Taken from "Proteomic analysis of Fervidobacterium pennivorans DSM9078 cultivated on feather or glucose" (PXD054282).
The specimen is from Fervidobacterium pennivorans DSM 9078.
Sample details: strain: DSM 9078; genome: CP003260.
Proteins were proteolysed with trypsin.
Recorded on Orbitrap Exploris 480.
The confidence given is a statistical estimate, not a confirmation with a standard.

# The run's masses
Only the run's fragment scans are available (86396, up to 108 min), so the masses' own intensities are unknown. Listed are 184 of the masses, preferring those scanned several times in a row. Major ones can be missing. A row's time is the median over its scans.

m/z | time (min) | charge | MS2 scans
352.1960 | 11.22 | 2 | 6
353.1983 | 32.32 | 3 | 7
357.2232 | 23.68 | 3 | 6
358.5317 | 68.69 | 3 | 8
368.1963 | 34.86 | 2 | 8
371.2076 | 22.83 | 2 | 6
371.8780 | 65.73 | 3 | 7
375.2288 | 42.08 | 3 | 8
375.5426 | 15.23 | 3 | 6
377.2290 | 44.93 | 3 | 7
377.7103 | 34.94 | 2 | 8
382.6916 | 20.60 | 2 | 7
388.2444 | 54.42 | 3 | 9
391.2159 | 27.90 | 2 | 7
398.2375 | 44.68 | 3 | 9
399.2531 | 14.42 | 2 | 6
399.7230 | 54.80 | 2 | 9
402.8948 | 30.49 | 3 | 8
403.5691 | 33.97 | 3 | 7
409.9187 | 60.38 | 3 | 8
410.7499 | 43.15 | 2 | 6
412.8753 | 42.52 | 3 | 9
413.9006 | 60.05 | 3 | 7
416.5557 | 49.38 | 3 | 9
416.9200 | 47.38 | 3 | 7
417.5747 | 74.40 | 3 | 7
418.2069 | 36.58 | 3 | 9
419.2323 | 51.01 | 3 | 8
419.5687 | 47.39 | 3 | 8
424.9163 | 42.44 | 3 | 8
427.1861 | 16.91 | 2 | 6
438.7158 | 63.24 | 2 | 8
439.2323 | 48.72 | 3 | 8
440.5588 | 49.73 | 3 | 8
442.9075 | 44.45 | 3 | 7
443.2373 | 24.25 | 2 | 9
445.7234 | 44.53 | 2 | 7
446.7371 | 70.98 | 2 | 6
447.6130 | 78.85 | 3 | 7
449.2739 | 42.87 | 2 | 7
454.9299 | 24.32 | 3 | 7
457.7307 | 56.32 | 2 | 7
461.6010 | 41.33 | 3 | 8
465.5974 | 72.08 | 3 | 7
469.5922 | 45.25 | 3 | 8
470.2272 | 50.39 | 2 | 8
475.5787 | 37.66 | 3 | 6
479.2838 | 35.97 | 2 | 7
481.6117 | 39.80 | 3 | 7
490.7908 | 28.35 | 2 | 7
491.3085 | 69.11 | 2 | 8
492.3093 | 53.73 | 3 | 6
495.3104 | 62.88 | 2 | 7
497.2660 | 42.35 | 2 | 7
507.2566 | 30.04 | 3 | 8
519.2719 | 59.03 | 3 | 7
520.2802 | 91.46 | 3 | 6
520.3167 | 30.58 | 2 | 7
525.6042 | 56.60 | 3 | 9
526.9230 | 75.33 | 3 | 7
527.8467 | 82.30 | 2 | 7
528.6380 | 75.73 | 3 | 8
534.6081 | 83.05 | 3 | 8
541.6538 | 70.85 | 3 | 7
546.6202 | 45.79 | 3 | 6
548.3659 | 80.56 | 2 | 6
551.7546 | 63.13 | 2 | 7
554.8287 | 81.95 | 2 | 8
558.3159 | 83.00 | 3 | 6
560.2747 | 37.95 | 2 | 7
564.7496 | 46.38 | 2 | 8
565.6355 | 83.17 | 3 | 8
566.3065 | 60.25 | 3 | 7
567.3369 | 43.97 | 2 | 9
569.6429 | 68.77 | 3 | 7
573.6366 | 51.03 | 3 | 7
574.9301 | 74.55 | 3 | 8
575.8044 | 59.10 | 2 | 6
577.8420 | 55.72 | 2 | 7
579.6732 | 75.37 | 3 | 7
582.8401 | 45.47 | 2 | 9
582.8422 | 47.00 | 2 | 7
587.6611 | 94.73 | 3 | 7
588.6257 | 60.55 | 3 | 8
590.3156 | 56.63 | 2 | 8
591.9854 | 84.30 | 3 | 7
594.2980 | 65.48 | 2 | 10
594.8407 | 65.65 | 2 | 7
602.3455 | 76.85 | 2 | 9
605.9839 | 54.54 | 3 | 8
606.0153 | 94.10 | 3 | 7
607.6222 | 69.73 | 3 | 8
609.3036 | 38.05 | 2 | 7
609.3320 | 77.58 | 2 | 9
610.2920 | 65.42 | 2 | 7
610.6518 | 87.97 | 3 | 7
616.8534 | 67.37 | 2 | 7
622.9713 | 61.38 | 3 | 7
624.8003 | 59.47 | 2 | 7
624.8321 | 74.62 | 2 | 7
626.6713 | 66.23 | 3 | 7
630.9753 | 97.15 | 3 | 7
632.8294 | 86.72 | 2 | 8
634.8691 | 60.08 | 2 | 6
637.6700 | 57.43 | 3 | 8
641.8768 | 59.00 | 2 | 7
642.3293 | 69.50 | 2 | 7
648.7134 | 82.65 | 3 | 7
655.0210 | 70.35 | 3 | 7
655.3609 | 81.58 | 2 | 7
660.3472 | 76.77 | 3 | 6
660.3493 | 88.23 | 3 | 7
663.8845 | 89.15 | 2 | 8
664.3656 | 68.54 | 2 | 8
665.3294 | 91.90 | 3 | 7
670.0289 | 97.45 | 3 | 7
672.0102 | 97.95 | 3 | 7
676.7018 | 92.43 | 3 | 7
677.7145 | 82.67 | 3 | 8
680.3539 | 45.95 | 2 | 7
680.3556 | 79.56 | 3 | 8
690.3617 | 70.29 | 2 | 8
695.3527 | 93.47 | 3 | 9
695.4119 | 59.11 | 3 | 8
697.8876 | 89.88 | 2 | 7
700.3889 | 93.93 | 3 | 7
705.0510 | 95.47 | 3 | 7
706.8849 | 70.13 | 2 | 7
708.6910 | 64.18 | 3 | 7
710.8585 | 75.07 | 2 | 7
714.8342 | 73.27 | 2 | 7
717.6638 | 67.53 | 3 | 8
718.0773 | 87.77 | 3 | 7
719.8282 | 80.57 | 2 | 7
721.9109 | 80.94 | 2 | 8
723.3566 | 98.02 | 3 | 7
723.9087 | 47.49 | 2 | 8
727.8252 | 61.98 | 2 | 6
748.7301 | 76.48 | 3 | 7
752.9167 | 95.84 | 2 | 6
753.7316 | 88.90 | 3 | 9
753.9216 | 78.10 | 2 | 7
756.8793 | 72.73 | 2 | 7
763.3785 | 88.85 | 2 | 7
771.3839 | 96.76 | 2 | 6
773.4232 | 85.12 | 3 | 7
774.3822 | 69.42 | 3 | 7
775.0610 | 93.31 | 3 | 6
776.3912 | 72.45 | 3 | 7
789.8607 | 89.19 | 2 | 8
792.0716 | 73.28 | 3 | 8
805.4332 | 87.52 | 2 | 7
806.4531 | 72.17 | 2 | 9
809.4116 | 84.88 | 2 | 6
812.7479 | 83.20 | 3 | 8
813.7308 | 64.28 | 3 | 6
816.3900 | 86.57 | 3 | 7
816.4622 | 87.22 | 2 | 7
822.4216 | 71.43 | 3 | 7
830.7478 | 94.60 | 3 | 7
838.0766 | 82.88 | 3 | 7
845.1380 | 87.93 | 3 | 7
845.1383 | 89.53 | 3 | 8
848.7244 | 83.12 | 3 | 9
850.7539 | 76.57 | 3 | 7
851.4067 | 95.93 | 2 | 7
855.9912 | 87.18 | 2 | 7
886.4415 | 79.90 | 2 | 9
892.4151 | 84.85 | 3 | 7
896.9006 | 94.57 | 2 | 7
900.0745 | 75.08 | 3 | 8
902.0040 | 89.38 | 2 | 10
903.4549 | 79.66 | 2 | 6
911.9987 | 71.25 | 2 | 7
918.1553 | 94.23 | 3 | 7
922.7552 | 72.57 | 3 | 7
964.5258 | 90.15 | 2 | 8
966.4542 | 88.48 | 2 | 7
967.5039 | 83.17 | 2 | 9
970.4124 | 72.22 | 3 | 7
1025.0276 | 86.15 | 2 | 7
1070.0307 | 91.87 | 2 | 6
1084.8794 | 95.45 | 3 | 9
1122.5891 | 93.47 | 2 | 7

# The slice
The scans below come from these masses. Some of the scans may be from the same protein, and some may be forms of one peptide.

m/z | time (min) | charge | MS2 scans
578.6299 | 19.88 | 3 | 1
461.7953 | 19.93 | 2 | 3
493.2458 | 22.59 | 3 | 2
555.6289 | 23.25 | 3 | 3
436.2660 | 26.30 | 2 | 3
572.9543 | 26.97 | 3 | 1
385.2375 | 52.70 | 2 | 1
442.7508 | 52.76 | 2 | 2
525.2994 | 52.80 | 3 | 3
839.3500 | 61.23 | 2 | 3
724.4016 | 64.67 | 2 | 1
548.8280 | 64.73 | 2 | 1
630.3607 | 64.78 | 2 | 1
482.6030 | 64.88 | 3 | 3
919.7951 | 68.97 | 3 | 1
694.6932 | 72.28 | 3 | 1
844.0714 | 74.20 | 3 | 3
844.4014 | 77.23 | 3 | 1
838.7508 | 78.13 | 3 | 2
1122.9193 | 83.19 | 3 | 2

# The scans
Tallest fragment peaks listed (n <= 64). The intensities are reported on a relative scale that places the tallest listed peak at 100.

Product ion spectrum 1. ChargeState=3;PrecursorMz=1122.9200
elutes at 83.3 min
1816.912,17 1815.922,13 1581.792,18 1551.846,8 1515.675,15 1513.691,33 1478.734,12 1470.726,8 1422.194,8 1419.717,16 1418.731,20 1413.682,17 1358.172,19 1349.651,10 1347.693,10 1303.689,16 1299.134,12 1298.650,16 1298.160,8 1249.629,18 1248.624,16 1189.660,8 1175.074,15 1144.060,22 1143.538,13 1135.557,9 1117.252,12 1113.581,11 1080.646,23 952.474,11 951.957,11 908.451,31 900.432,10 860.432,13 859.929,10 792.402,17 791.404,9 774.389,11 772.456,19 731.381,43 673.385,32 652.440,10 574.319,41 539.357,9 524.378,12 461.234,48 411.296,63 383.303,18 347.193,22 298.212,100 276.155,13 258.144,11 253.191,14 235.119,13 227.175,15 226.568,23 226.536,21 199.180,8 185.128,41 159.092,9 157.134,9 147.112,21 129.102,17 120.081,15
First choice: IALLLQGKNEPTWSPHYDNGNFVVVINAEK
Probability: 0.99
Source protein: Large ribosomal subunit protein uL13 (rplM, H9U9R4)
Labelled peaks: imm(F) = 120.081; y1-18 = 129.102; y1 = 147.112; a2 = 157.134; imm(W) = 159.092; b2 = 185.128; internal LL-28 = 199.180; internal LL = 227.175; internal PH = 235.119; y2-18 = 258.144; y2 = 276.155; b3 = 298.212; y3 = 347.193; a4 = 383.303; b4 = 411.296; y4 = 461.234; b5 = 524.378; y5 = 574.319; b6 = 652.440; y6 = 673.385; y7 = 772.456; y14^2 = 791.404; y15^2 = 859.929; y15^2 isotope = 860.432; y16^2 = 908.451; y17^2 = 951.957; b10 = 1080.646; precursor-17^3 = 1117.252; y20-17^2 = 1135.557; y20^2 = 1144.060; b21^2 = 1175.074; y11 = 1189.660; b22^2 = 1248.624; b23^2 = 1298.160; b23^2 isotope = 1298.650; y12 = 1303.689; b24^2 = 1347.693; y24-17^2 = 1349.651; y24^2 = 1358.172; y25-17^2 = 1413.682; y13 = 1418.731; y25^2 = 1422.194; y26^2 = 1478.734; b14 = 1551.846; y14 = 1581.792; y16 = 1815.922; y16 isotope = 1816.912

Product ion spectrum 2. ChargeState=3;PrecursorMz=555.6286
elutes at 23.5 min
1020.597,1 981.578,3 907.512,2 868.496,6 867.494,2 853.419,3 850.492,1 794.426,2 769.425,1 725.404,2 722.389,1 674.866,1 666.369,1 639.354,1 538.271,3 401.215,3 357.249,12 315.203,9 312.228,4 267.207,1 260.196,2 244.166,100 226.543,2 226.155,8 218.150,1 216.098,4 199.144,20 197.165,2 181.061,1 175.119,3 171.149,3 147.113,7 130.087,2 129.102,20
First choice: SQTAEQILQKHPER
Probability: 0.90
Source protein: Large ribosomal subunit protein uL13 (rplM, H9U9R4)
Labelled peaks: y1 = 175.119; b2 = 216.098; y3 = 401.215; y4 = 538.271; y10^2 = 639.354; y5 = 666.369; y11^2 = 674.866; y6 = 794.426; y7 = 907.512; y8 = 1020.597

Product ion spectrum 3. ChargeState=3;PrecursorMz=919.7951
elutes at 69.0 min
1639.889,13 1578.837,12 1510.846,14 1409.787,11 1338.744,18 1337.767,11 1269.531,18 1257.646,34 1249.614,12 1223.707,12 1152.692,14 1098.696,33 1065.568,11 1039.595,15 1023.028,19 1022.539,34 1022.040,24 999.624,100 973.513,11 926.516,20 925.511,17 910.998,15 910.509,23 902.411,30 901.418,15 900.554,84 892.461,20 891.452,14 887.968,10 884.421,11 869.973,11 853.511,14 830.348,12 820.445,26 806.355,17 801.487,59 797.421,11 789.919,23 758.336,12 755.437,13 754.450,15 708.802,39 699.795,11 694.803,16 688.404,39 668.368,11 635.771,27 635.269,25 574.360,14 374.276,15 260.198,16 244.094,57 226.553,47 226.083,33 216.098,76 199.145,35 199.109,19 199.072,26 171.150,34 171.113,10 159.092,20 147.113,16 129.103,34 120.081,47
First choice: NEPTWSPHYDNGNFVVVINAEKVK
Probability: 0.99
Source protein: Large ribosomal subunit protein uL13 (rplM, H9U9R4)
Labelled peaks: imm(F) = 120.081; y1-18 = 129.103; y1 = 147.113; imm(W) = 159.092; internal PT-28 = 171.113; internal VV-28 = 171.150; internal PT = 199.109; internal VV = 199.145; a2 = 216.098; b2-18 = 226.083; b2 = 244.094; y3 = 374.276; y5 = 574.360; y6 = 688.404; b12^2 = 699.795; y7 = 801.487; b14^2 = 830.348; y8 = 900.554; y17^2 = 973.513; y9 = 999.624; y18^2 = 1022.040; y18^2 isotope = 1022.539; y19^2 = 1065.568; y10 = 1098.696; y22^2 = 1257.646

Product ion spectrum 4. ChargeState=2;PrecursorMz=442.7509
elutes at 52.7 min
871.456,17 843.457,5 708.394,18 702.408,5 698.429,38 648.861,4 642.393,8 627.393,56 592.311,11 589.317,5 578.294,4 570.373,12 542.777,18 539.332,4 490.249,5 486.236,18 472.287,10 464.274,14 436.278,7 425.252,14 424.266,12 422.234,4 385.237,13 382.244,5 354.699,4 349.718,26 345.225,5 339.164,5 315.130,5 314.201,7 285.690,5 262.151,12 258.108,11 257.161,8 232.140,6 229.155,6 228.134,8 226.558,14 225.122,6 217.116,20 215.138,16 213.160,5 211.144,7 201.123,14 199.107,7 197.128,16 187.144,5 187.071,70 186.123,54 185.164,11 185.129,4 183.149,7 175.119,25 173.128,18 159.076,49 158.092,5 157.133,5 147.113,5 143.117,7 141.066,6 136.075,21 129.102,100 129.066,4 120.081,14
First choice: DAAGKPLGR
Probability: 0.99
Source protein: Large ribosomal subunit protein uL13 (rplM, H9U9R4)
Labelled peaks: y1-17 = 158.092; a2 = 159.076; y1 = 175.119; b2 = 187.071; y2 = 232.140; internal AGK = 257.161; b3 = 258.108; y5^2 = 285.690; y6^2 = 314.201; b4 = 315.130; y3 = 345.225; y7^2 = 349.718; y8^2 = 385.237; y4-18 = 424.266; y4-17 = 425.252; y5 = 570.373; y6 = 627.393; y7 = 698.429

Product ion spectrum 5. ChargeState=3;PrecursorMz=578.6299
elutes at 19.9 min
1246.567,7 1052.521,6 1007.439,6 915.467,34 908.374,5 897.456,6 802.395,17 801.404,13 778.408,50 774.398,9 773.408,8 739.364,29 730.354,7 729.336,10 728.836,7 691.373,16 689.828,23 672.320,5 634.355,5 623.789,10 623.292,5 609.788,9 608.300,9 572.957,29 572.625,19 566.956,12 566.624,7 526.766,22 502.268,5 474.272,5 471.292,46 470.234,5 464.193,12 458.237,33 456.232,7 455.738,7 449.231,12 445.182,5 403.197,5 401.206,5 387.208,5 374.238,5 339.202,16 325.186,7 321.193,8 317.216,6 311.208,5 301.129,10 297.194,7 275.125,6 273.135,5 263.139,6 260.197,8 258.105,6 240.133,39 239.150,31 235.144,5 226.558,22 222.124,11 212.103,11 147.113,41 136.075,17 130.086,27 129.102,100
First choice: QKVYYHHSGYPGGLK
Probability: 0.99
Source protein: Large ribosomal subunit protein uL13 (rplM, H9U9R4)
Labelled peaks: y1-18 = 129.102; y1-17 = 130.086; imm(Y) = 136.075; y1 = 147.113; internal PGG = 212.103; internal VY-28 = 235.144; b2-18 = 239.150; b2-17 = 240.133; y2 = 260.197; internal VY = 263.139; internal YH-28 = 273.135; internal HH = 275.125; internal YH = 301.129; y3 = 317.216; internal PGGL = 325.186; b3-17 = 339.202; y4 = 374.238; b6-18^2 = 401.206; internal HSGY = 445.182; y9-18^2 = 449.231; y9^2 = 458.237; internal YYH = 464.193; y5 = 471.292; b4-17 = 502.268; y10^2 = 526.766; precursor-18^3 = 572.625; precursor-17^3 = 572.957; y11^2 = 608.300; b10-18^2 = 623.292; b10-17^2 = 623.789; y6 = 634.355; y12^2 = 689.828; y7 = 691.373; b13-18^2 = 728.836; b13-17^2 = 729.336; y13-18^2 = 730.354; y13^2 = 739.364; y8 = 778.408; b6-18 = 801.404; y9-18 = 897.456; y9 = 915.467; y10 = 1052.521; b10-17 = 1246.567

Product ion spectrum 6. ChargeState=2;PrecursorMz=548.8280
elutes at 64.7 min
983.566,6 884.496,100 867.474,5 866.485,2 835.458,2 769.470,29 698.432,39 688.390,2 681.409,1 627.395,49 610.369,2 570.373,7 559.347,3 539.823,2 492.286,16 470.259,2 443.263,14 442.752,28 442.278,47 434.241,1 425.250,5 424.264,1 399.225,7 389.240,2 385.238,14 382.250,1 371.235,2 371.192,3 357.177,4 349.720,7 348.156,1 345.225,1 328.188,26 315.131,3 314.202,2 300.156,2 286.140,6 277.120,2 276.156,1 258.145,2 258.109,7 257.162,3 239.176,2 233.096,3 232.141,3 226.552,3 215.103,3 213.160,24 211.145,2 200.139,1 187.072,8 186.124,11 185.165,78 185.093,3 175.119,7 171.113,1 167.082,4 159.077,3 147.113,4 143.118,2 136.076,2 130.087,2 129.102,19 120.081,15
Against scan 4, the neutral mass is about 212.15 Da heavier. The peaks in common include that scan's y2, y3, y5, y6, y6^2, y7, y7^2 and y8^2. Moved by the same mass: scan 4's b2 to 399.225 (b4 here), b3 to 470.259 (b5 here).
First choice: LVDAAGKPLGR
Probability: 0.99
Source protein: Large ribosomal subunit protein uL13 (rplM, H9U9R4)
Labelled peaks: internal LG-28 = 143.118; internal DA-28 = 159.077; internal LG = 171.113; y1 = 175.119; a2 = 185.165; internal GK = 186.124; internal DA = 187.072; internal PL = 211.145; b2 = 213.160; internal VD = 215.103; y2 = 232.141; internal AGK = 257.162; internal DAA = 258.109; internal VDA = 286.140; y6^2 = 314.202; internal DAAG = 315.131; b3 = 328.188; y3 = 345.225; y7^2 = 349.720; internal VDAA = 357.177; y8^2 = 385.238; b4 = 399.225; y4-17 = 425.250; y9-17^2 = 434.241; y4 = 442.278; y9^2 = 442.752; b5 = 470.259; y10^2 = 492.286; precursor-18^2 = 539.823; y5 = 570.373; y6-17 = 610.369; y6 = 627.395; y7-17 = 681.409; y7 = 698.432; y8 = 769.470; y9-18 = 866.485; y9-17 = 867.474; y9 = 884.496; y10 = 983.566

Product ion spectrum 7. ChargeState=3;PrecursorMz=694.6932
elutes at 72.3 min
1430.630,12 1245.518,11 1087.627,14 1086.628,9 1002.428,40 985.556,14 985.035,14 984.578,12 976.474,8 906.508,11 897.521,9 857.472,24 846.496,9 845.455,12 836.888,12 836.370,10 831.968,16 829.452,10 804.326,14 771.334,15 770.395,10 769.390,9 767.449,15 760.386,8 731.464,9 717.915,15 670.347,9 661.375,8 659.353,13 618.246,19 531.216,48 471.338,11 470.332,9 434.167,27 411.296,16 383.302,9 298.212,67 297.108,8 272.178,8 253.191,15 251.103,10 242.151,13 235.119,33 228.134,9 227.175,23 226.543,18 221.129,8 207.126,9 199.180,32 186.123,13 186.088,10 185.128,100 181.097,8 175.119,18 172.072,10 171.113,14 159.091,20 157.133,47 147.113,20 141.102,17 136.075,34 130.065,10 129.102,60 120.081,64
Compared with scan 1, the neutral mass is about 1284.68 Da lighter. The peaks in common include scan 1's b2, b3 and b4. Moved by the same mass: that scan's y14 to 297.108 (y2 here).
First choice: IALLLQGKNEPTWSPHYD
Probability: 0.99
Source protein: Large ribosomal subunit protein uL13 (rplM, H9U9R4)
Labelled peaks: imm(Y) = 136.075; a2 = 157.133; imm(W) = 159.091; b2 = 185.128; internal QG = 186.088; internal GK = 186.123; internal LL-28 = 199.180; internal PH-28 = 207.126; internal LL = 227.175; internal PH = 235.119; internal LQ = 242.151; y2 = 297.108; b3 = 298.212; a4 = 383.302; b4 = 411.296; y3 = 434.167; y4 = 531.216; y5 = 618.246; y13-17^2 = 771.334; y6 = 804.326; y17-17^2 = 976.474; y8 = 1002.428; y10 = 1245.518; y12 = 1430.630

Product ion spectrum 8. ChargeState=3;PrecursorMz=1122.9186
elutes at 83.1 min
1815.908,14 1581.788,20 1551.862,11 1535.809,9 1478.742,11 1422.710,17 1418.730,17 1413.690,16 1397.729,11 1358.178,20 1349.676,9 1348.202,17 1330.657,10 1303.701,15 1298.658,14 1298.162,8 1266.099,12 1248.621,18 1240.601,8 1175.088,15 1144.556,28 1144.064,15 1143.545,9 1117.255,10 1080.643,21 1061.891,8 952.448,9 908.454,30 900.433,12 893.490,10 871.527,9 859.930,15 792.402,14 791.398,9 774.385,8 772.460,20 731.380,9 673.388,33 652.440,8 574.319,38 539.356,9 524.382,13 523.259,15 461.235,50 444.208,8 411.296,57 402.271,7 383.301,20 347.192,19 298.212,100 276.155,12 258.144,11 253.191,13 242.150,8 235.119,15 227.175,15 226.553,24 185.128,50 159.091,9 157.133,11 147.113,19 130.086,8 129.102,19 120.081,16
The same precursor as scan 1 and at about the same time. Shared peaks include scan 1's y14, y14^2, y15^2, y16, y16^2, y20^2, y24^2 and y26^2.
First choice: IALLLQGKNEPTWSPHYDNGNFVVVINAEK
Probability: 0.99
Source protein: Large ribosomal subunit protein uL13 (rplM, H9U9R4)
Labelled peaks: imm(F) = 120.081; y1-18 = 129.102; y1-17 = 130.086; y1 = 147.113; a2 = 157.133; imm(W) = 159.091; b2 = 185.128; internal LL = 227.175; internal PH = 235.119; internal LQ = 242.150; y2-18 = 258.144; y2 = 276.155; b3 = 298.212; y3 = 347.192; a4 = 383.301; b4 = 411.296; y4-17 = 444.208; y4 = 461.235; b5 = 524.382; y5 = 574.319; b6 = 652.440; y6 = 673.388; y7 = 772.460; y14^2 = 791.398; y15^2 = 859.930; y8 = 871.527; b16^2 = 893.490; y16^2 = 908.454; b10 = 1080.643; precursor-17^3 = 1117.255; y20^2 = 1144.064; y20^2 isotope = 1144.556; b21^2 = 1175.088; b22^2 = 1248.621; b23^2 = 1298.162; b23^2 isotope = 1298.658; y12 = 1303.701; y24^2 = 1358.178; y25-17^2 = 1413.690; y13 = 1418.730; y26^2 = 1478.742; b14 = 1551.862; y14 = 1581.788; y16 = 1815.908

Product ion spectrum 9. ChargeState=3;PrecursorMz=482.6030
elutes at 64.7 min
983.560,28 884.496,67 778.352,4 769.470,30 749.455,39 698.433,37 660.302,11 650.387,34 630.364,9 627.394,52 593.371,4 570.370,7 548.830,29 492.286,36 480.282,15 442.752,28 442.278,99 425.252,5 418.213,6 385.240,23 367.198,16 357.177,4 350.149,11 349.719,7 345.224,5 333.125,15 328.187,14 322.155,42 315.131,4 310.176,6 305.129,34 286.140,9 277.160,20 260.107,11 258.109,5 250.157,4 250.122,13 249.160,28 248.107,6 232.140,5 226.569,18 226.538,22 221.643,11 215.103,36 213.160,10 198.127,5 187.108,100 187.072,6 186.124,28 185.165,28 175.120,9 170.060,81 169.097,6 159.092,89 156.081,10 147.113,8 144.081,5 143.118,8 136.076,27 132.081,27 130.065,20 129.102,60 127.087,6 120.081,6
Against scan 6, this peptide measures about 349.15 Da heavier. Shared peaks include scan 6's y7, y7^2, y8, y8^2, y9, y9^2, y10 and y10^2.
First choice: WYLVDAAGKPLGR
Probability: 0.99
Source protein: Large ribosomal subunit protein uL13 (rplM, H9U9R4)
Labelled peaks: imm(Y) = 136.076; imm(W) = 159.092; y1 = 175.120; internal LV-28 = 185.165; internal GK = 186.124; internal DA = 187.072; internal LV = 213.160; y4^2 = 221.643; y2 = 232.140; internal DAA = 258.109; internal VDA = 286.140; internal DAAG = 315.131; a2 = 322.155; internal LVD = 328.187; y3 = 345.224; y7^2 = 349.719; b2 = 350.149; internal VDAA = 357.177; y8^2 = 385.240; y4-17 = 425.252; y4 = 442.278; y9^2 = 442.752; y10^2 = 492.286; y11^2 = 548.830; y5 = 570.370; y6 = 627.394; y12^2 = 630.364; y7 = 698.433; y8 = 769.470; y9 = 884.496; y10 = 983.560
Probable co-eluting peptide: DVVGIIGYK (2+, m/z 482.28): y1 = 147.113; b2 = 215.103; y2 = 310.176; y3 = 367.198; y4 = 480.282; y5 = 593.371; y6 = 650.387; y7 = 749.455

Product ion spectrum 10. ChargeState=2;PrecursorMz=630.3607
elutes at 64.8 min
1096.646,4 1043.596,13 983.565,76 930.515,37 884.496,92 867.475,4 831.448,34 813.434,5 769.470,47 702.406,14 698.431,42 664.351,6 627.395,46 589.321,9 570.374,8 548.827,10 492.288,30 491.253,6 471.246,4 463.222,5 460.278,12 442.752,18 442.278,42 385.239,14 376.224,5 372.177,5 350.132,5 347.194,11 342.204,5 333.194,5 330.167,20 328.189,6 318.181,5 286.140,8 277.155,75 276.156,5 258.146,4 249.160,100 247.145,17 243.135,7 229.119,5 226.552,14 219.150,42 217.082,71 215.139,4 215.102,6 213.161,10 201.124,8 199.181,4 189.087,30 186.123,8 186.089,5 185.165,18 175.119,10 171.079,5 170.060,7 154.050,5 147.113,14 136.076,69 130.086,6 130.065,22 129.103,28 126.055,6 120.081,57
Compared with scan 6, this peptide measures about 163.07 Da heavier. Recurring here: that scan's y6, y7, y8, y8^2, y9, y9^2, y10 and y10^2. Shifted by that mass: that scan's b2 to 376.224 (b3 here), b3 to 491.253 (b4 here).
First choice: YLVDAAGKPLGR
Probability: 0.99
Source protein: Large ribosomal subunit protein uL13 (rplM, H9U9R4)
Labelled peaks: imm(Y) = 136.076; y1 = 175.119; internal LV-28 = 185.165; internal GK = 186.123; internal LV = 213.161; internal VD = 215.102; a2 = 249.160; b2 = 277.155; internal VDA = 286.140; internal LVD = 328.189; b3 = 376.224; y8^2 = 385.239; y4 = 442.278; y9^2 = 442.752; b4 = 491.253; y10^2 = 492.288; y11^2 = 548.827; y5 = 570.374; y6 = 627.395; y7 = 698.431; y8 = 769.470; y9-17 = 867.475; y9 = 884.496; y10 = 983.565; y11 = 1096.646

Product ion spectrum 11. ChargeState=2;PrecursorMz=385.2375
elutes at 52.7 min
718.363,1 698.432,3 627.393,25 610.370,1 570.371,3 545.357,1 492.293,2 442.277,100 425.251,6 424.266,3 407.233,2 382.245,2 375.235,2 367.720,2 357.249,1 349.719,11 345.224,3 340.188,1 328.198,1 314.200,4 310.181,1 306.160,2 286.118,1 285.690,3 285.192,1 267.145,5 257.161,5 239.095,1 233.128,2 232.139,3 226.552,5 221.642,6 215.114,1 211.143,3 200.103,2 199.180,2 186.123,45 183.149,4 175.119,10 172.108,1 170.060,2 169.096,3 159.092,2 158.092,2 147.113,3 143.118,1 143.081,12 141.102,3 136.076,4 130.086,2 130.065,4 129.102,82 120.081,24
Compared with scan 4, the neutral mass is about 115.03 Da lighter. Shared peaks include scan 4's y2, y3, y5, y5^2, y6, y6^2, y7 and y7^2. Shifted by that mass: that scan's b3 to 143.081 (b2 here), b4 to 200.103 (b3 here).
First choice: AAGKPLGR
Probability: 0.99
Source protein: Large ribosomal subunit protein uL13 (rplM, H9U9R4)
Labelled peaks: b2 = 143.081; y1-17 = 158.092; a3 = 172.108; y1 = 175.119; internal PL-28 = 183.149; internal GK = 186.123; b3 = 200.103; internal PL = 211.143; y2-17 = 215.114; y4^2 = 221.642; y2 = 232.139; internal AGK = 257.161; y5^2 = 285.690; y6^2 = 314.200; b4 = 328.198; y3 = 345.224; y7^2 = 349.719; y4-18 = 424.266; b5 = 425.251; y4 = 442.277; y5 = 570.371; y6-17 = 610.370; y6 = 627.393; y7 = 698.432

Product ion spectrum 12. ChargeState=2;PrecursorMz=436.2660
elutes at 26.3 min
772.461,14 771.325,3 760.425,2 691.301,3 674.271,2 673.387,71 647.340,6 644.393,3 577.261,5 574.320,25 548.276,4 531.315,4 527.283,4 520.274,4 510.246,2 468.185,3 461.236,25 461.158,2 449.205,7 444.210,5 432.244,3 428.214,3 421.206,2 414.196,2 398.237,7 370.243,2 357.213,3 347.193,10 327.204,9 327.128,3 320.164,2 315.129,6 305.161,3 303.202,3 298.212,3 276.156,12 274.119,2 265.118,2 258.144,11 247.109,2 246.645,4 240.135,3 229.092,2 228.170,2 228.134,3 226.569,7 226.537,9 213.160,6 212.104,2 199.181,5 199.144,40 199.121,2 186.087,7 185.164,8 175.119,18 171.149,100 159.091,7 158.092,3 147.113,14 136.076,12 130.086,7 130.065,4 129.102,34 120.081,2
Compared with scan 8, the neutral mass is about 2495.22 Da lighter. Recurring here: scan 8's y1, y2, y3, y4, y5, y6 and y7.
First choice: VVVINAEK
Probability: 0.99
Source protein: Large ribosomal subunit protein uL13 (rplM, H9U9R4)
Labelled peaks: y1-18 = 129.102; y1-17 = 130.086; y1 = 147.113; internal NA-28 = 158.092; a2 = 171.149; internal VI-28 = 185.164; internal NA = 186.087; b2 = 199.144; internal VI = 213.160; internal IN = 228.134; y2-18 = 258.144; y2 = 276.156; b3 = 298.212; internal NAE = 315.129; internal VIN = 327.204; y3 = 347.193; internal VINA = 398.237; internal INAE = 428.214; y4-17 = 444.210; y4 = 461.236; y5 = 574.320; y6 = 673.387; y7 = 772.461

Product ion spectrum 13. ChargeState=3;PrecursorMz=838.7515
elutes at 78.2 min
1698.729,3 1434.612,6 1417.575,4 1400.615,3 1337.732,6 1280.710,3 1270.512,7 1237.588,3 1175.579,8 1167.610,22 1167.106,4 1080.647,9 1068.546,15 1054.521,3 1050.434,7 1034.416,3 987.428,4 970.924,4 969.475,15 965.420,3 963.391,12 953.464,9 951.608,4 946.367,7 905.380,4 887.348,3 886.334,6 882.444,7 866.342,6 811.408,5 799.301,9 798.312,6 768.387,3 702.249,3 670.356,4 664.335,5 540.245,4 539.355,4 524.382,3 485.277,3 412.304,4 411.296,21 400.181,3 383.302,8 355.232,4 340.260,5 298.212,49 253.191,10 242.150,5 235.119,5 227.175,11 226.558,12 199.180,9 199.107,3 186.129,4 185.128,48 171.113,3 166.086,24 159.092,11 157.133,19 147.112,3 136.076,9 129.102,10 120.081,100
Relative to scan 7, the neutral mass is about 432.17 Da heavier. The peaks in common include that scan's b2, b3 and b4. Moved by the same mass: scan 7's y3 to 866.342 (y7 here), y4 to 963.391 (y8 here), y5 to 1050.434 (y9 here), y8 to 1434.612 (y12 here).
First choice: IALLLQGKNEPTWSPHYDNGNF
Probability: 0.90
Source protein: Large ribosomal subunit protein uL13 (rplM, H9U9R4)
Labelled peaks: imm(F) = 120.081; imm(Y) = 136.076; a2 = 157.133; imm(W) = 159.092; y1 = 166.086; internal PT-28 = 171.113; b2 = 185.128; internal PT = 199.107; internal LL-28 = 199.180; internal LL = 227.175; internal PH = 235.119; internal LQ = 242.150; b3 = 298.212; internal LLL = 340.260; internal LLQ = 355.232; a4 = 383.302; b4 = 411.296; b5 = 524.382; y7 = 866.342; y8-17 = 946.367; b9 = 951.608; y8 = 963.391; y17-17^2 = 987.428; y9 = 1050.434; b10 = 1080.647; y12-17 = 1417.575; y12 = 1434.612

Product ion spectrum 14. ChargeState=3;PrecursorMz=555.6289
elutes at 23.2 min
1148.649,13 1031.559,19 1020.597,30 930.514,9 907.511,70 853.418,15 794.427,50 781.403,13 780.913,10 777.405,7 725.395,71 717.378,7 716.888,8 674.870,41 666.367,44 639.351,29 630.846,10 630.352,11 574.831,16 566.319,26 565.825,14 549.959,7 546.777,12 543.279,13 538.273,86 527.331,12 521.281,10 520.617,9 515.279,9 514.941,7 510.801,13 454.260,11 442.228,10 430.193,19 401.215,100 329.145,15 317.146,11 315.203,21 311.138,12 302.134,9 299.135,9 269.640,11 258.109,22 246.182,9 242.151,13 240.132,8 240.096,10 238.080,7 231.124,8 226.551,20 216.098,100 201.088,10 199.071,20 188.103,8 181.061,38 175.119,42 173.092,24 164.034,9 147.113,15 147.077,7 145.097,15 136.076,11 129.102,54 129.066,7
Same precursor as scan 2 and at about the same time. Recurring here: that scan's y3, y4, y5, y6, y7, y8, y10^2 and y11^2.
First choice: SQTAEQILQKHPER
Probability: 0.99
Source protein: Large ribosomal subunit protein uL13 (rplM, H9U9R4)
Labelled peaks: internal TA-28 = 145.097; internal TA = 173.092; y1 = 175.119; a2 = 188.103; b2-17 = 199.071; internal AE = 201.088; b2 = 216.098; internal EQ-18 = 240.096; internal QI = 242.151; internal EQ = 258.109; y4^2 = 269.640; b3-18 = 299.135; internal TAE = 302.134; b3 = 317.146; internal AEQ = 329.145; y3 = 401.215; internal QTAE = 430.193; internal AEQI = 442.228; y7^2 = 454.260; y8^2 = 510.801; y4 = 538.273; precursor-17^3 = 549.959; y9-18^2 = 565.825; y9-17^2 = 566.319; y9^2 = 574.831; y10-18^2 = 630.352; y10^2 = 639.351; y5 = 666.367; y11^2 = 674.870; y12-17^2 = 716.888; y12^2 = 725.395; y6-17 = 777.405; y13-17^2 = 780.913; y6 = 794.427; y7 = 907.511; y8 = 1020.597; y9 = 1148.649

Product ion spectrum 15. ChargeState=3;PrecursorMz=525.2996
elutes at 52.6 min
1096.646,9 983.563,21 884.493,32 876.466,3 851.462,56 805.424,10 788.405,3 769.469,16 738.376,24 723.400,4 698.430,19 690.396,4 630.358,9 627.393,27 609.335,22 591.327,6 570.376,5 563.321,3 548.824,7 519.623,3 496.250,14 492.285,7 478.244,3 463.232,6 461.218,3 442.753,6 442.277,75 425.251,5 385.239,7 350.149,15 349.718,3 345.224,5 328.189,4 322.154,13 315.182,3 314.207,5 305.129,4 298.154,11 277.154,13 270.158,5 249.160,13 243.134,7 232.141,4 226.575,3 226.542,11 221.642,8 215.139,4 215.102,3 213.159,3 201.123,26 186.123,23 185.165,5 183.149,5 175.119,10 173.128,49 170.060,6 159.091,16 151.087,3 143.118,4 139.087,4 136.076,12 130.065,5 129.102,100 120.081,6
Relative to scan 9, this peptide measures about 128.09 Da heavier. The peaks in common include scan 9's y8, y8^2, y9, y9^2, y10, y10^2, y11^2 and y12^2. Moved by the same mass: scan 9's b2 to 478.244 (b3 here).
First choice: KWYLVDAAGKPLGR
Probability: 0.99
Source protein: Large ribosomal subunit protein uL13 (rplM, H9U9R4)
Labelled peaks: imm(Y) = 136.076; imm(W) = 159.091; y1 = 175.119; internal LV-28 = 185.165; internal GK = 186.123; internal LV = 213.159; internal VD = 215.102; y4^2 = 221.642; y2 = 232.141; internal YL-28 = 249.160; internal YL = 277.154; b2-17 = 298.154; b2 = 315.182; internal WY-28 = 322.154; internal LVD = 328.189; y3 = 345.224; y7^2 = 349.718; internal WY = 350.149; y8^2 = 385.239; y4-17 = 425.251; y4 = 442.277; y9^2 = 442.753; b3-17 = 461.218; internal WYL = 463.232; b3 = 478.244; y10^2 = 492.285; precursor-17^3 = 519.623; y11^2 = 548.824; y5 = 570.376; b4 = 591.327; y6 = 627.393; y12^2 = 630.358; b5 = 690.396; y7 = 698.430; y13^2 = 723.400; y8 = 769.469; b6-17 = 788.405; b6 = 805.424; b7 = 876.466; y9 = 884.493; y10 = 983.563; y11 = 1096.646
Probable co-eluting peptide: TVLEIGYTR (2+, m/z 526.29): b2 = 201.123; b3 = 314.207; y4 = 496.250; y5 = 609.335; y6 = 738.376; y7 = 851.462

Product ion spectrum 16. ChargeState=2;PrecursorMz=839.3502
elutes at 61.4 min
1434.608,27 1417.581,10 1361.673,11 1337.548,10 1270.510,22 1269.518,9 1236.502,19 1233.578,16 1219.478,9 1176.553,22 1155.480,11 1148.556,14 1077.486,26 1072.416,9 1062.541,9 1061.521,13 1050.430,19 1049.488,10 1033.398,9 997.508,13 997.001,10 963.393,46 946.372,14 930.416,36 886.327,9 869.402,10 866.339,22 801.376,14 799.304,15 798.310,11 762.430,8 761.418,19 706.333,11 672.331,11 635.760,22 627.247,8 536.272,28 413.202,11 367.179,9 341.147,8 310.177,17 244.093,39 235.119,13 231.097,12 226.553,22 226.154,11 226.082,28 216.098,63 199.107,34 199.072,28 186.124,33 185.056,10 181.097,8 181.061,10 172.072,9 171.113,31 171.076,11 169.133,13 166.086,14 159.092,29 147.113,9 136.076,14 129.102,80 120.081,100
Against scan 13, this peptide measures about 836.55 Da lighter. The peaks in common include that scan's y1, y7, y8, y9 and y12. Shifted by that mass: that scan's b10 to 244.093 (b2 here).
First choice: NEPTWSPHYDNGNF
Probability: 0.99
Source protein: Large ribosomal subunit protein uL13 (rplM, H9U9R4)
Labelled peaks: imm(F) = 120.081; imm(Y) = 136.076; imm(W) = 159.092; y1 = 166.086; a2 = 216.098; b2-18 = 226.082; b2 = 244.093; b3 = 341.147; internal PTWSPH = 706.333; y7 = 866.339; y8-17 = 946.372; y8 = 963.393; y9-17 = 1033.398; y9 = 1050.430; y10-17 = 1219.478; y10 = 1236.502; y11 = 1337.548; y12-17 = 1417.581; y12 = 1434.608

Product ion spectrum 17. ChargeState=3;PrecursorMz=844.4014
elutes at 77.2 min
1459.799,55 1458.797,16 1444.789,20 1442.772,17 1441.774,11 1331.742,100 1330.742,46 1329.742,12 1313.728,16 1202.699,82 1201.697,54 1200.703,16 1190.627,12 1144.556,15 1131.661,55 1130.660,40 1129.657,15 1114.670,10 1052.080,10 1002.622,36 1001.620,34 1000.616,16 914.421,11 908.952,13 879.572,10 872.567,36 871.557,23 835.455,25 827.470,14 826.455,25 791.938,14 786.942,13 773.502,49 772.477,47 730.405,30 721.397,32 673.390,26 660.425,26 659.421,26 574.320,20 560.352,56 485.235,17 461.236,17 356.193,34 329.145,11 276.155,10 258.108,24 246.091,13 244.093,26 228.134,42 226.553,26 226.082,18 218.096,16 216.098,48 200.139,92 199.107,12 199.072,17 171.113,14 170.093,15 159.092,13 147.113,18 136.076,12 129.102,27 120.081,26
First choice: NEPTWSPHYDN[Deamidated]GNFVVVINAEK
Probability: 0.45
Lower-ranked matches: NEPTWSPHYDNGN[Deamidated]FVVVINAEK (prob. 0.40)
Source protein: Large ribosomal subunit protein uL13 (rplM, H9U9R4)
Labelled peaks for the first candidate: imm(F) = 120.081; y1-18 = 129.102; imm(Y) = 136.076; y1 = 147.113; imm(W) = 159.092; a2 = 216.098; b2-18 = 226.082; b2 = 244.093; y2 = 276.155; y4 = 461.236; y5 = 574.320; y6 = 673.390; y16^2 = 908.952; y20^2 = 1144.556

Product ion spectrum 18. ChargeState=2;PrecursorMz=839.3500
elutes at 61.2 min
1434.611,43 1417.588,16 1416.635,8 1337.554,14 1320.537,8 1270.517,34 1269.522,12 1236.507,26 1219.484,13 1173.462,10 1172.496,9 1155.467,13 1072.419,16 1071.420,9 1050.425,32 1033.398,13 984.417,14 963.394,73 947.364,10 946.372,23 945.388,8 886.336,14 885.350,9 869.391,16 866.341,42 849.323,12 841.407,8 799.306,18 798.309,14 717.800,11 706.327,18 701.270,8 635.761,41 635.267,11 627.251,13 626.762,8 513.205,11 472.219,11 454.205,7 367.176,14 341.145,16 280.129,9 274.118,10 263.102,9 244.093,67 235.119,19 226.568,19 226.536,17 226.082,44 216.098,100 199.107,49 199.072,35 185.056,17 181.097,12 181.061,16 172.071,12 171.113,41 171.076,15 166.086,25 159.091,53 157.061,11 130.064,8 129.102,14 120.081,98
The same precursor as scan 16 and at about the same time. Shared peaks include scan 16's b3, y1, y7, y8, y9, y10, y11 and y12.
First choice: NEPTWSPHYDNGNF
Probability: 0.99
Source protein: Large ribosomal subunit protein uL13 (rplM, H9U9R4)
Labelled peaks: imm(F) = 120.081; imm(W) = 159.091; y1 = 166.086; internal PT-28 = 171.113; internal NG = 172.071; internal PT-18 = 181.097; internal PT = 199.107; a2 = 216.098; b2-18 = 226.082; internal PH = 235.119; b2 = 244.093; y2-17 = 263.102; internal WS = 274.118; y2 = 280.129; b3 = 341.145; internal PTWS = 472.219; internal PHYD = 513.205; internal PHYDN = 627.251; internal PTWSPH = 706.327; y12^2 = 717.800; y7-17 = 849.323; y7 = 866.341; y8-18 = 945.388; y8-17 = 946.372; y8 = 963.394; y9-17 = 1033.398; y9 = 1050.425; y10-17 = 1219.484; y10 = 1236.507; y11-17 = 1320.537; y11 = 1337.554; y12-17 = 1417.588; y12 = 1434.611

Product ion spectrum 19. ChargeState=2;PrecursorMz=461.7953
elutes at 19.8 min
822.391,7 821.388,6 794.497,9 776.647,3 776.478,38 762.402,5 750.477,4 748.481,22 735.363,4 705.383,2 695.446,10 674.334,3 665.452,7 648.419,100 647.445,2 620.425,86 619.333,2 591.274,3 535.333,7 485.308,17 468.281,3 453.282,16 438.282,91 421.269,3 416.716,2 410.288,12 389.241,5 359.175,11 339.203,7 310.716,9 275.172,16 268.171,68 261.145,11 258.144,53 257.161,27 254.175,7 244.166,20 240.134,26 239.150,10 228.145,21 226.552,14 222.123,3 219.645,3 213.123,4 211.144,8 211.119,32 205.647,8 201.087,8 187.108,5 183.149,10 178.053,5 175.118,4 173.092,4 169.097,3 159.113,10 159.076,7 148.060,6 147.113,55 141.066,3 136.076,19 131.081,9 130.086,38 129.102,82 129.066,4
First choice: ARPLPIQK
Probability: 0.99
Source protein: Large ribosomal subunit protein uL13 (rplM, H9U9R4)
Labelled peaks: y1-18 = 129.102; y1-17 = 130.086; y1 = 147.113; internal PL-28 = 183.149; b2-17 = 211.119; internal PL = 211.144; b4^2 = 219.645; b2 = 228.145; y2-18 = 257.161; y2-17 = 258.144; b5^2 = 268.171; y2 = 275.172; internal PIQ = 339.203; a4 = 410.288; b4 = 438.282; precursor-17^2 = 453.282; y4-17 = 468.281; y4 = 485.308; b5 = 535.333; a6 = 620.425; b6 = 648.419; y6 = 695.446; a7 = 748.481; b7 = 776.478

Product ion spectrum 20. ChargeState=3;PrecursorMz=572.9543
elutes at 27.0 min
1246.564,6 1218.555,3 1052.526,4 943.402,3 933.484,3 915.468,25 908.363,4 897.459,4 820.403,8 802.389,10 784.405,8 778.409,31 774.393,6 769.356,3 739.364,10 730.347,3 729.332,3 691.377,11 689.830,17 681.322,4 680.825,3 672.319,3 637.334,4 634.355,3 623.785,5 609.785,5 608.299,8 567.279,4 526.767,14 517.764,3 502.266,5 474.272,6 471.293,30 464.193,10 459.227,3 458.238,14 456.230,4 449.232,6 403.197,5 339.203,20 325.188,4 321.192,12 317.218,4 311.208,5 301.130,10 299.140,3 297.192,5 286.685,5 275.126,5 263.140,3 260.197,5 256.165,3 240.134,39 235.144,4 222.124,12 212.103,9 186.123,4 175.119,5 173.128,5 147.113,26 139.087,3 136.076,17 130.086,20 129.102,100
Against scan 5, the neutral mass is about 17.03 Da lighter. The peaks in common include scan 5's y8, y9, y9^2, y10, y10^2, y11^2, y12^2 and y13^2.
First choice: [Gln->pyro-Glu]-QKVYYHHSGYPGGLK
Probability: 0.99
Source protein: Large ribosomal subunit protein uL13 (rplM, H9U9R4)
Labelled peaks: y1-18 = 129.102; y1-17 = 130.086; imm(Y) = 136.076; y1 = 147.113; internal PGG = 212.103; b2-18 = 222.124; internal VY-28 = 235.144; b2 = 240.134; y2 = 260.197; internal VY = 263.140; internal HH = 275.126; internal YH = 301.130; a3 = 311.208; y3 = 317.218; b3-18 = 321.192; internal PGGL = 325.188; b3 = 339.203; y9-18^2 = 449.232; y9^2 = 458.238; internal YYH = 464.193; y5 = 471.293; a4 = 474.272; b4 = 502.266; y10-18^2 = 517.764; y10^2 = 526.767; precursor-17^3 = 567.279; y11^2 = 608.299; b10^2 = 623.785; y6 = 634.355; y12-18^2 = 680.825; y12-17^2 = 681.322; y12^2 = 689.830; y7 = 691.377; b13^2 = 729.332; y13^2 = 739.364; a6 = 774.393; y8 = 778.409; b6 = 802.389; y9-18 = 897.459; y9 = 915.468; y10 = 1052.526; b10 = 1246.564

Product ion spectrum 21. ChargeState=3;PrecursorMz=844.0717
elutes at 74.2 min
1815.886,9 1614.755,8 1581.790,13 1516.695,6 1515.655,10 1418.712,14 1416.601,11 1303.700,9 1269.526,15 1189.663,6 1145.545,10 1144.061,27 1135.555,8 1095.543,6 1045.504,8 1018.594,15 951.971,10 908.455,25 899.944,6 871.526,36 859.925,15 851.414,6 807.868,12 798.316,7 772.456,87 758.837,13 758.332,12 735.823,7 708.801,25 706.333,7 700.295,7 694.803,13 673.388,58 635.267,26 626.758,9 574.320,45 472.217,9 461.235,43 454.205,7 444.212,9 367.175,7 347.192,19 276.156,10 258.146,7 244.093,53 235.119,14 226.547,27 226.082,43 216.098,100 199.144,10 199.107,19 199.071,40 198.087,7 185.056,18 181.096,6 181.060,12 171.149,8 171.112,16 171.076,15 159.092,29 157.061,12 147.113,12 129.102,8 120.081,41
Against scan 3, this peptide measures about 227.17 Da lighter. Recurring here: scan 3's b2 and y1. Moved by the same mass: scan 3's y5 to 347.192 (y3 here), y6 to 461.235 (y4 here), y7 to 574.320 (y5 here), y8 to 673.388 (y6 here), y9 to 772.456 (y7 here).
First choice: NEPTWSPHYDNGNFVVVINAEK
Probability: 0.99
Source protein: Large ribosomal subunit protein uL13 (rplM, H9U9R4)
Labelled peaks: imm(F) = 120.081; y1-18 = 129.102; y1 = 147.113; imm(W) = 159.092; internal PT-28 = 171.112; internal VV-28 = 171.149; internal PT-18 = 181.096; internal PT = 199.107; internal VV = 199.144; a2 = 216.098; b2-18 = 226.082; internal PH = 235.119; b2 = 244.093; y2-18 = 258.146; y2 = 276.156; y3 = 347.192; y4-17 = 444.212; y4 = 461.235; internal PTWS = 472.217; y5 = 574.320; y6 = 673.388; internal PTWSPH = 706.333; y7 = 772.456; y15-17^2 = 851.414; y15^2 = 859.925; y8 = 871.526; y16-17^2 = 899.944; y16^2 = 908.455; y17^2 = 951.971; y9 = 1018.594; y19^2 = 1095.543; y20-17^2 = 1135.555; y20^2 = 1144.061; y11 = 1189.663; y12 = 1303.700; y14 = 1581.790; y16 = 1815.886

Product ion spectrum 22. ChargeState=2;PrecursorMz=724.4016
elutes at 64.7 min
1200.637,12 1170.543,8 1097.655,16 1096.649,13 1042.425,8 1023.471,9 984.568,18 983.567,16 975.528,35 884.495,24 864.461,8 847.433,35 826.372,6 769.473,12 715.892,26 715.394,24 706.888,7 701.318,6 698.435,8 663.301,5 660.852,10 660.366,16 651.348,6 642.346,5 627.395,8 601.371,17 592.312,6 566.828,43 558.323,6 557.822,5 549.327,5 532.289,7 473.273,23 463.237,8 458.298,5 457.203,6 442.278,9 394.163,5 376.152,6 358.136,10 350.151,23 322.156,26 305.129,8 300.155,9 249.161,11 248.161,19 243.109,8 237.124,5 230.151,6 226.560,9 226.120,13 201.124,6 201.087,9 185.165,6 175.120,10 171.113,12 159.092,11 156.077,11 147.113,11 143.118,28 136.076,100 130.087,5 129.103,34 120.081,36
First choice: WYLVDAAGKPLGR via the M+2 peak
Probability: 0.99
Source protein: Large ribosomal subunit protein uL13 (rplM, H9U9R4)
Labelled peaks: imm(Y) = 136.076; imm(W) = 159.092; y1 = 175.120; a2 = 322.156; b2 = 350.151; y4 = 442.278; b3 = 463.237; y6 = 627.395; y7 = 698.435; y8 = 769.473; y9 = 884.495; y10 = 983.567; y10 isotope = 984.568; y11 = 1096.649; y11 isotope = 1097.655

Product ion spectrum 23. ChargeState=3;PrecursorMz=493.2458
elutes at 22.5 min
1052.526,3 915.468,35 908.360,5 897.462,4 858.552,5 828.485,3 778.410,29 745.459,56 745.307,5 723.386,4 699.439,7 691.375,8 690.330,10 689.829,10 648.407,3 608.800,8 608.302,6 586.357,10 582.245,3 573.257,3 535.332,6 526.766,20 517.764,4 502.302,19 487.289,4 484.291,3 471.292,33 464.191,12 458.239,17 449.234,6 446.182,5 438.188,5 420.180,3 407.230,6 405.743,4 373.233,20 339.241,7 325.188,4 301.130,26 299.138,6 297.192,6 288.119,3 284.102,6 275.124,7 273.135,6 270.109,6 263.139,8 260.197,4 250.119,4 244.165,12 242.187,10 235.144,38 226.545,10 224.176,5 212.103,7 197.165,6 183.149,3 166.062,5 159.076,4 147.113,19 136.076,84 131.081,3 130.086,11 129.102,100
Compared with scan 5, the neutral mass is about 256.15 Da lighter. Shared peaks include scan 5's y7, y8, y9, y9^2, y10, y10^2, y11^2 and y12^2.
First choice: VYYHHSGYPGGLK
Probability: 0.99
Source protein: Large ribosomal subunit protein uL13 (rplM, H9U9R4)
Labelled peaks: y1-18 = 129.102; y1-17 = 130.086; imm(Y) = 136.076; y1 = 147.113; internal PGG = 212.103; a2 = 235.144; y2 = 260.197; b2 = 263.139; internal YH-28 = 273.135; internal HH = 275.124; internal YH = 301.130; internal PGGL = 325.188; internal YHH = 438.188; y9-18^2 = 449.234; y9^2 = 458.239; internal YYH = 464.191; y5 = 471.292; y10-18^2 = 517.764; y10^2 = 526.766; y11^2 = 608.302; y11^2 isotope = 608.800; y12^2 = 689.829; y12^2 isotope = 690.330; y7 = 691.375; y8 = 778.410; y9-18 = 897.462; y9 = 915.468; y10 = 1052.526
Probable co-eluting peptide: KLPIKYPK (2+, m/z 493.82): b2 = 242.187; y2 = 244.165; b3 = 339.241; y3 = 407.230; y5 = 648.407; y6 = 745.459

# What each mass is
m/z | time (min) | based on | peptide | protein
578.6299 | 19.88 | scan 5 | QKVYYHHSGYPGGLK | rplM
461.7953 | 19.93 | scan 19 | ARPLPIQK | rplM
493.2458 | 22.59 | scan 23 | VYYHHSGYPGGLK | rplM
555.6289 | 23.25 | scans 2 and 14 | SQTAEQILQKHPER | rplM
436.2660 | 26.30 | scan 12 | VVVINAEK | rplM
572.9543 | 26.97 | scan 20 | [Gln->pyro-Glu]-QKVYYHHSGYPGGLK | rplM
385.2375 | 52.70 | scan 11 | AAGKPLGR | rplM
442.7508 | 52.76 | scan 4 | DAAGKPLGR | rplM
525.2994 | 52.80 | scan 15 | KWYLVDAAGKPLGR | rplM
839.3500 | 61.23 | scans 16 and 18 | NEPTWSPHYDNGNF | rplM
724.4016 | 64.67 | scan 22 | WYLVDAAGKPLGR via the M+2 peak | rplM
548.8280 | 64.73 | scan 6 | LVDAAGKPLGR | rplM
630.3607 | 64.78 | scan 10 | YLVDAAGKPLGR | rplM
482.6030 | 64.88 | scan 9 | WYLVDAAGKPLGR | rplM
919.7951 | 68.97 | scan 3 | NEPTWSPHYDNGNFVVVINAEKVK | rplM
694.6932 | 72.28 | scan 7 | IALLLQGKNEPTWSPHYD | rplM
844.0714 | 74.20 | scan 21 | NEPTWSPHYDNGNFVVVINAEK | rplM
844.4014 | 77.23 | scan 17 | NEPTWSPHYDN[Deamidated]GNFVVVINAEK (site uncertain) | rplM
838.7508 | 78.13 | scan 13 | IALLLQGKNEPTWSPHYDNGNF | rplM
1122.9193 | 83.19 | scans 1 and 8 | IALLLQGKNEPTWSPHYDNGNFVVVINAEK | rplM

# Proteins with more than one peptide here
- Scans 1, 2, 3, 4, 5, 6, 7, 8, 9, 10, 11, 12, 13, 14, 15, 16, 17, 18, 19, 20, 21, 22 and 23: 17 peptides of Large ribosomal subunit protein uL13 (rplM, H9U9R4). These scans cover residues 2-9, 19-32, 37-68 and 76-104 of its 148 residues.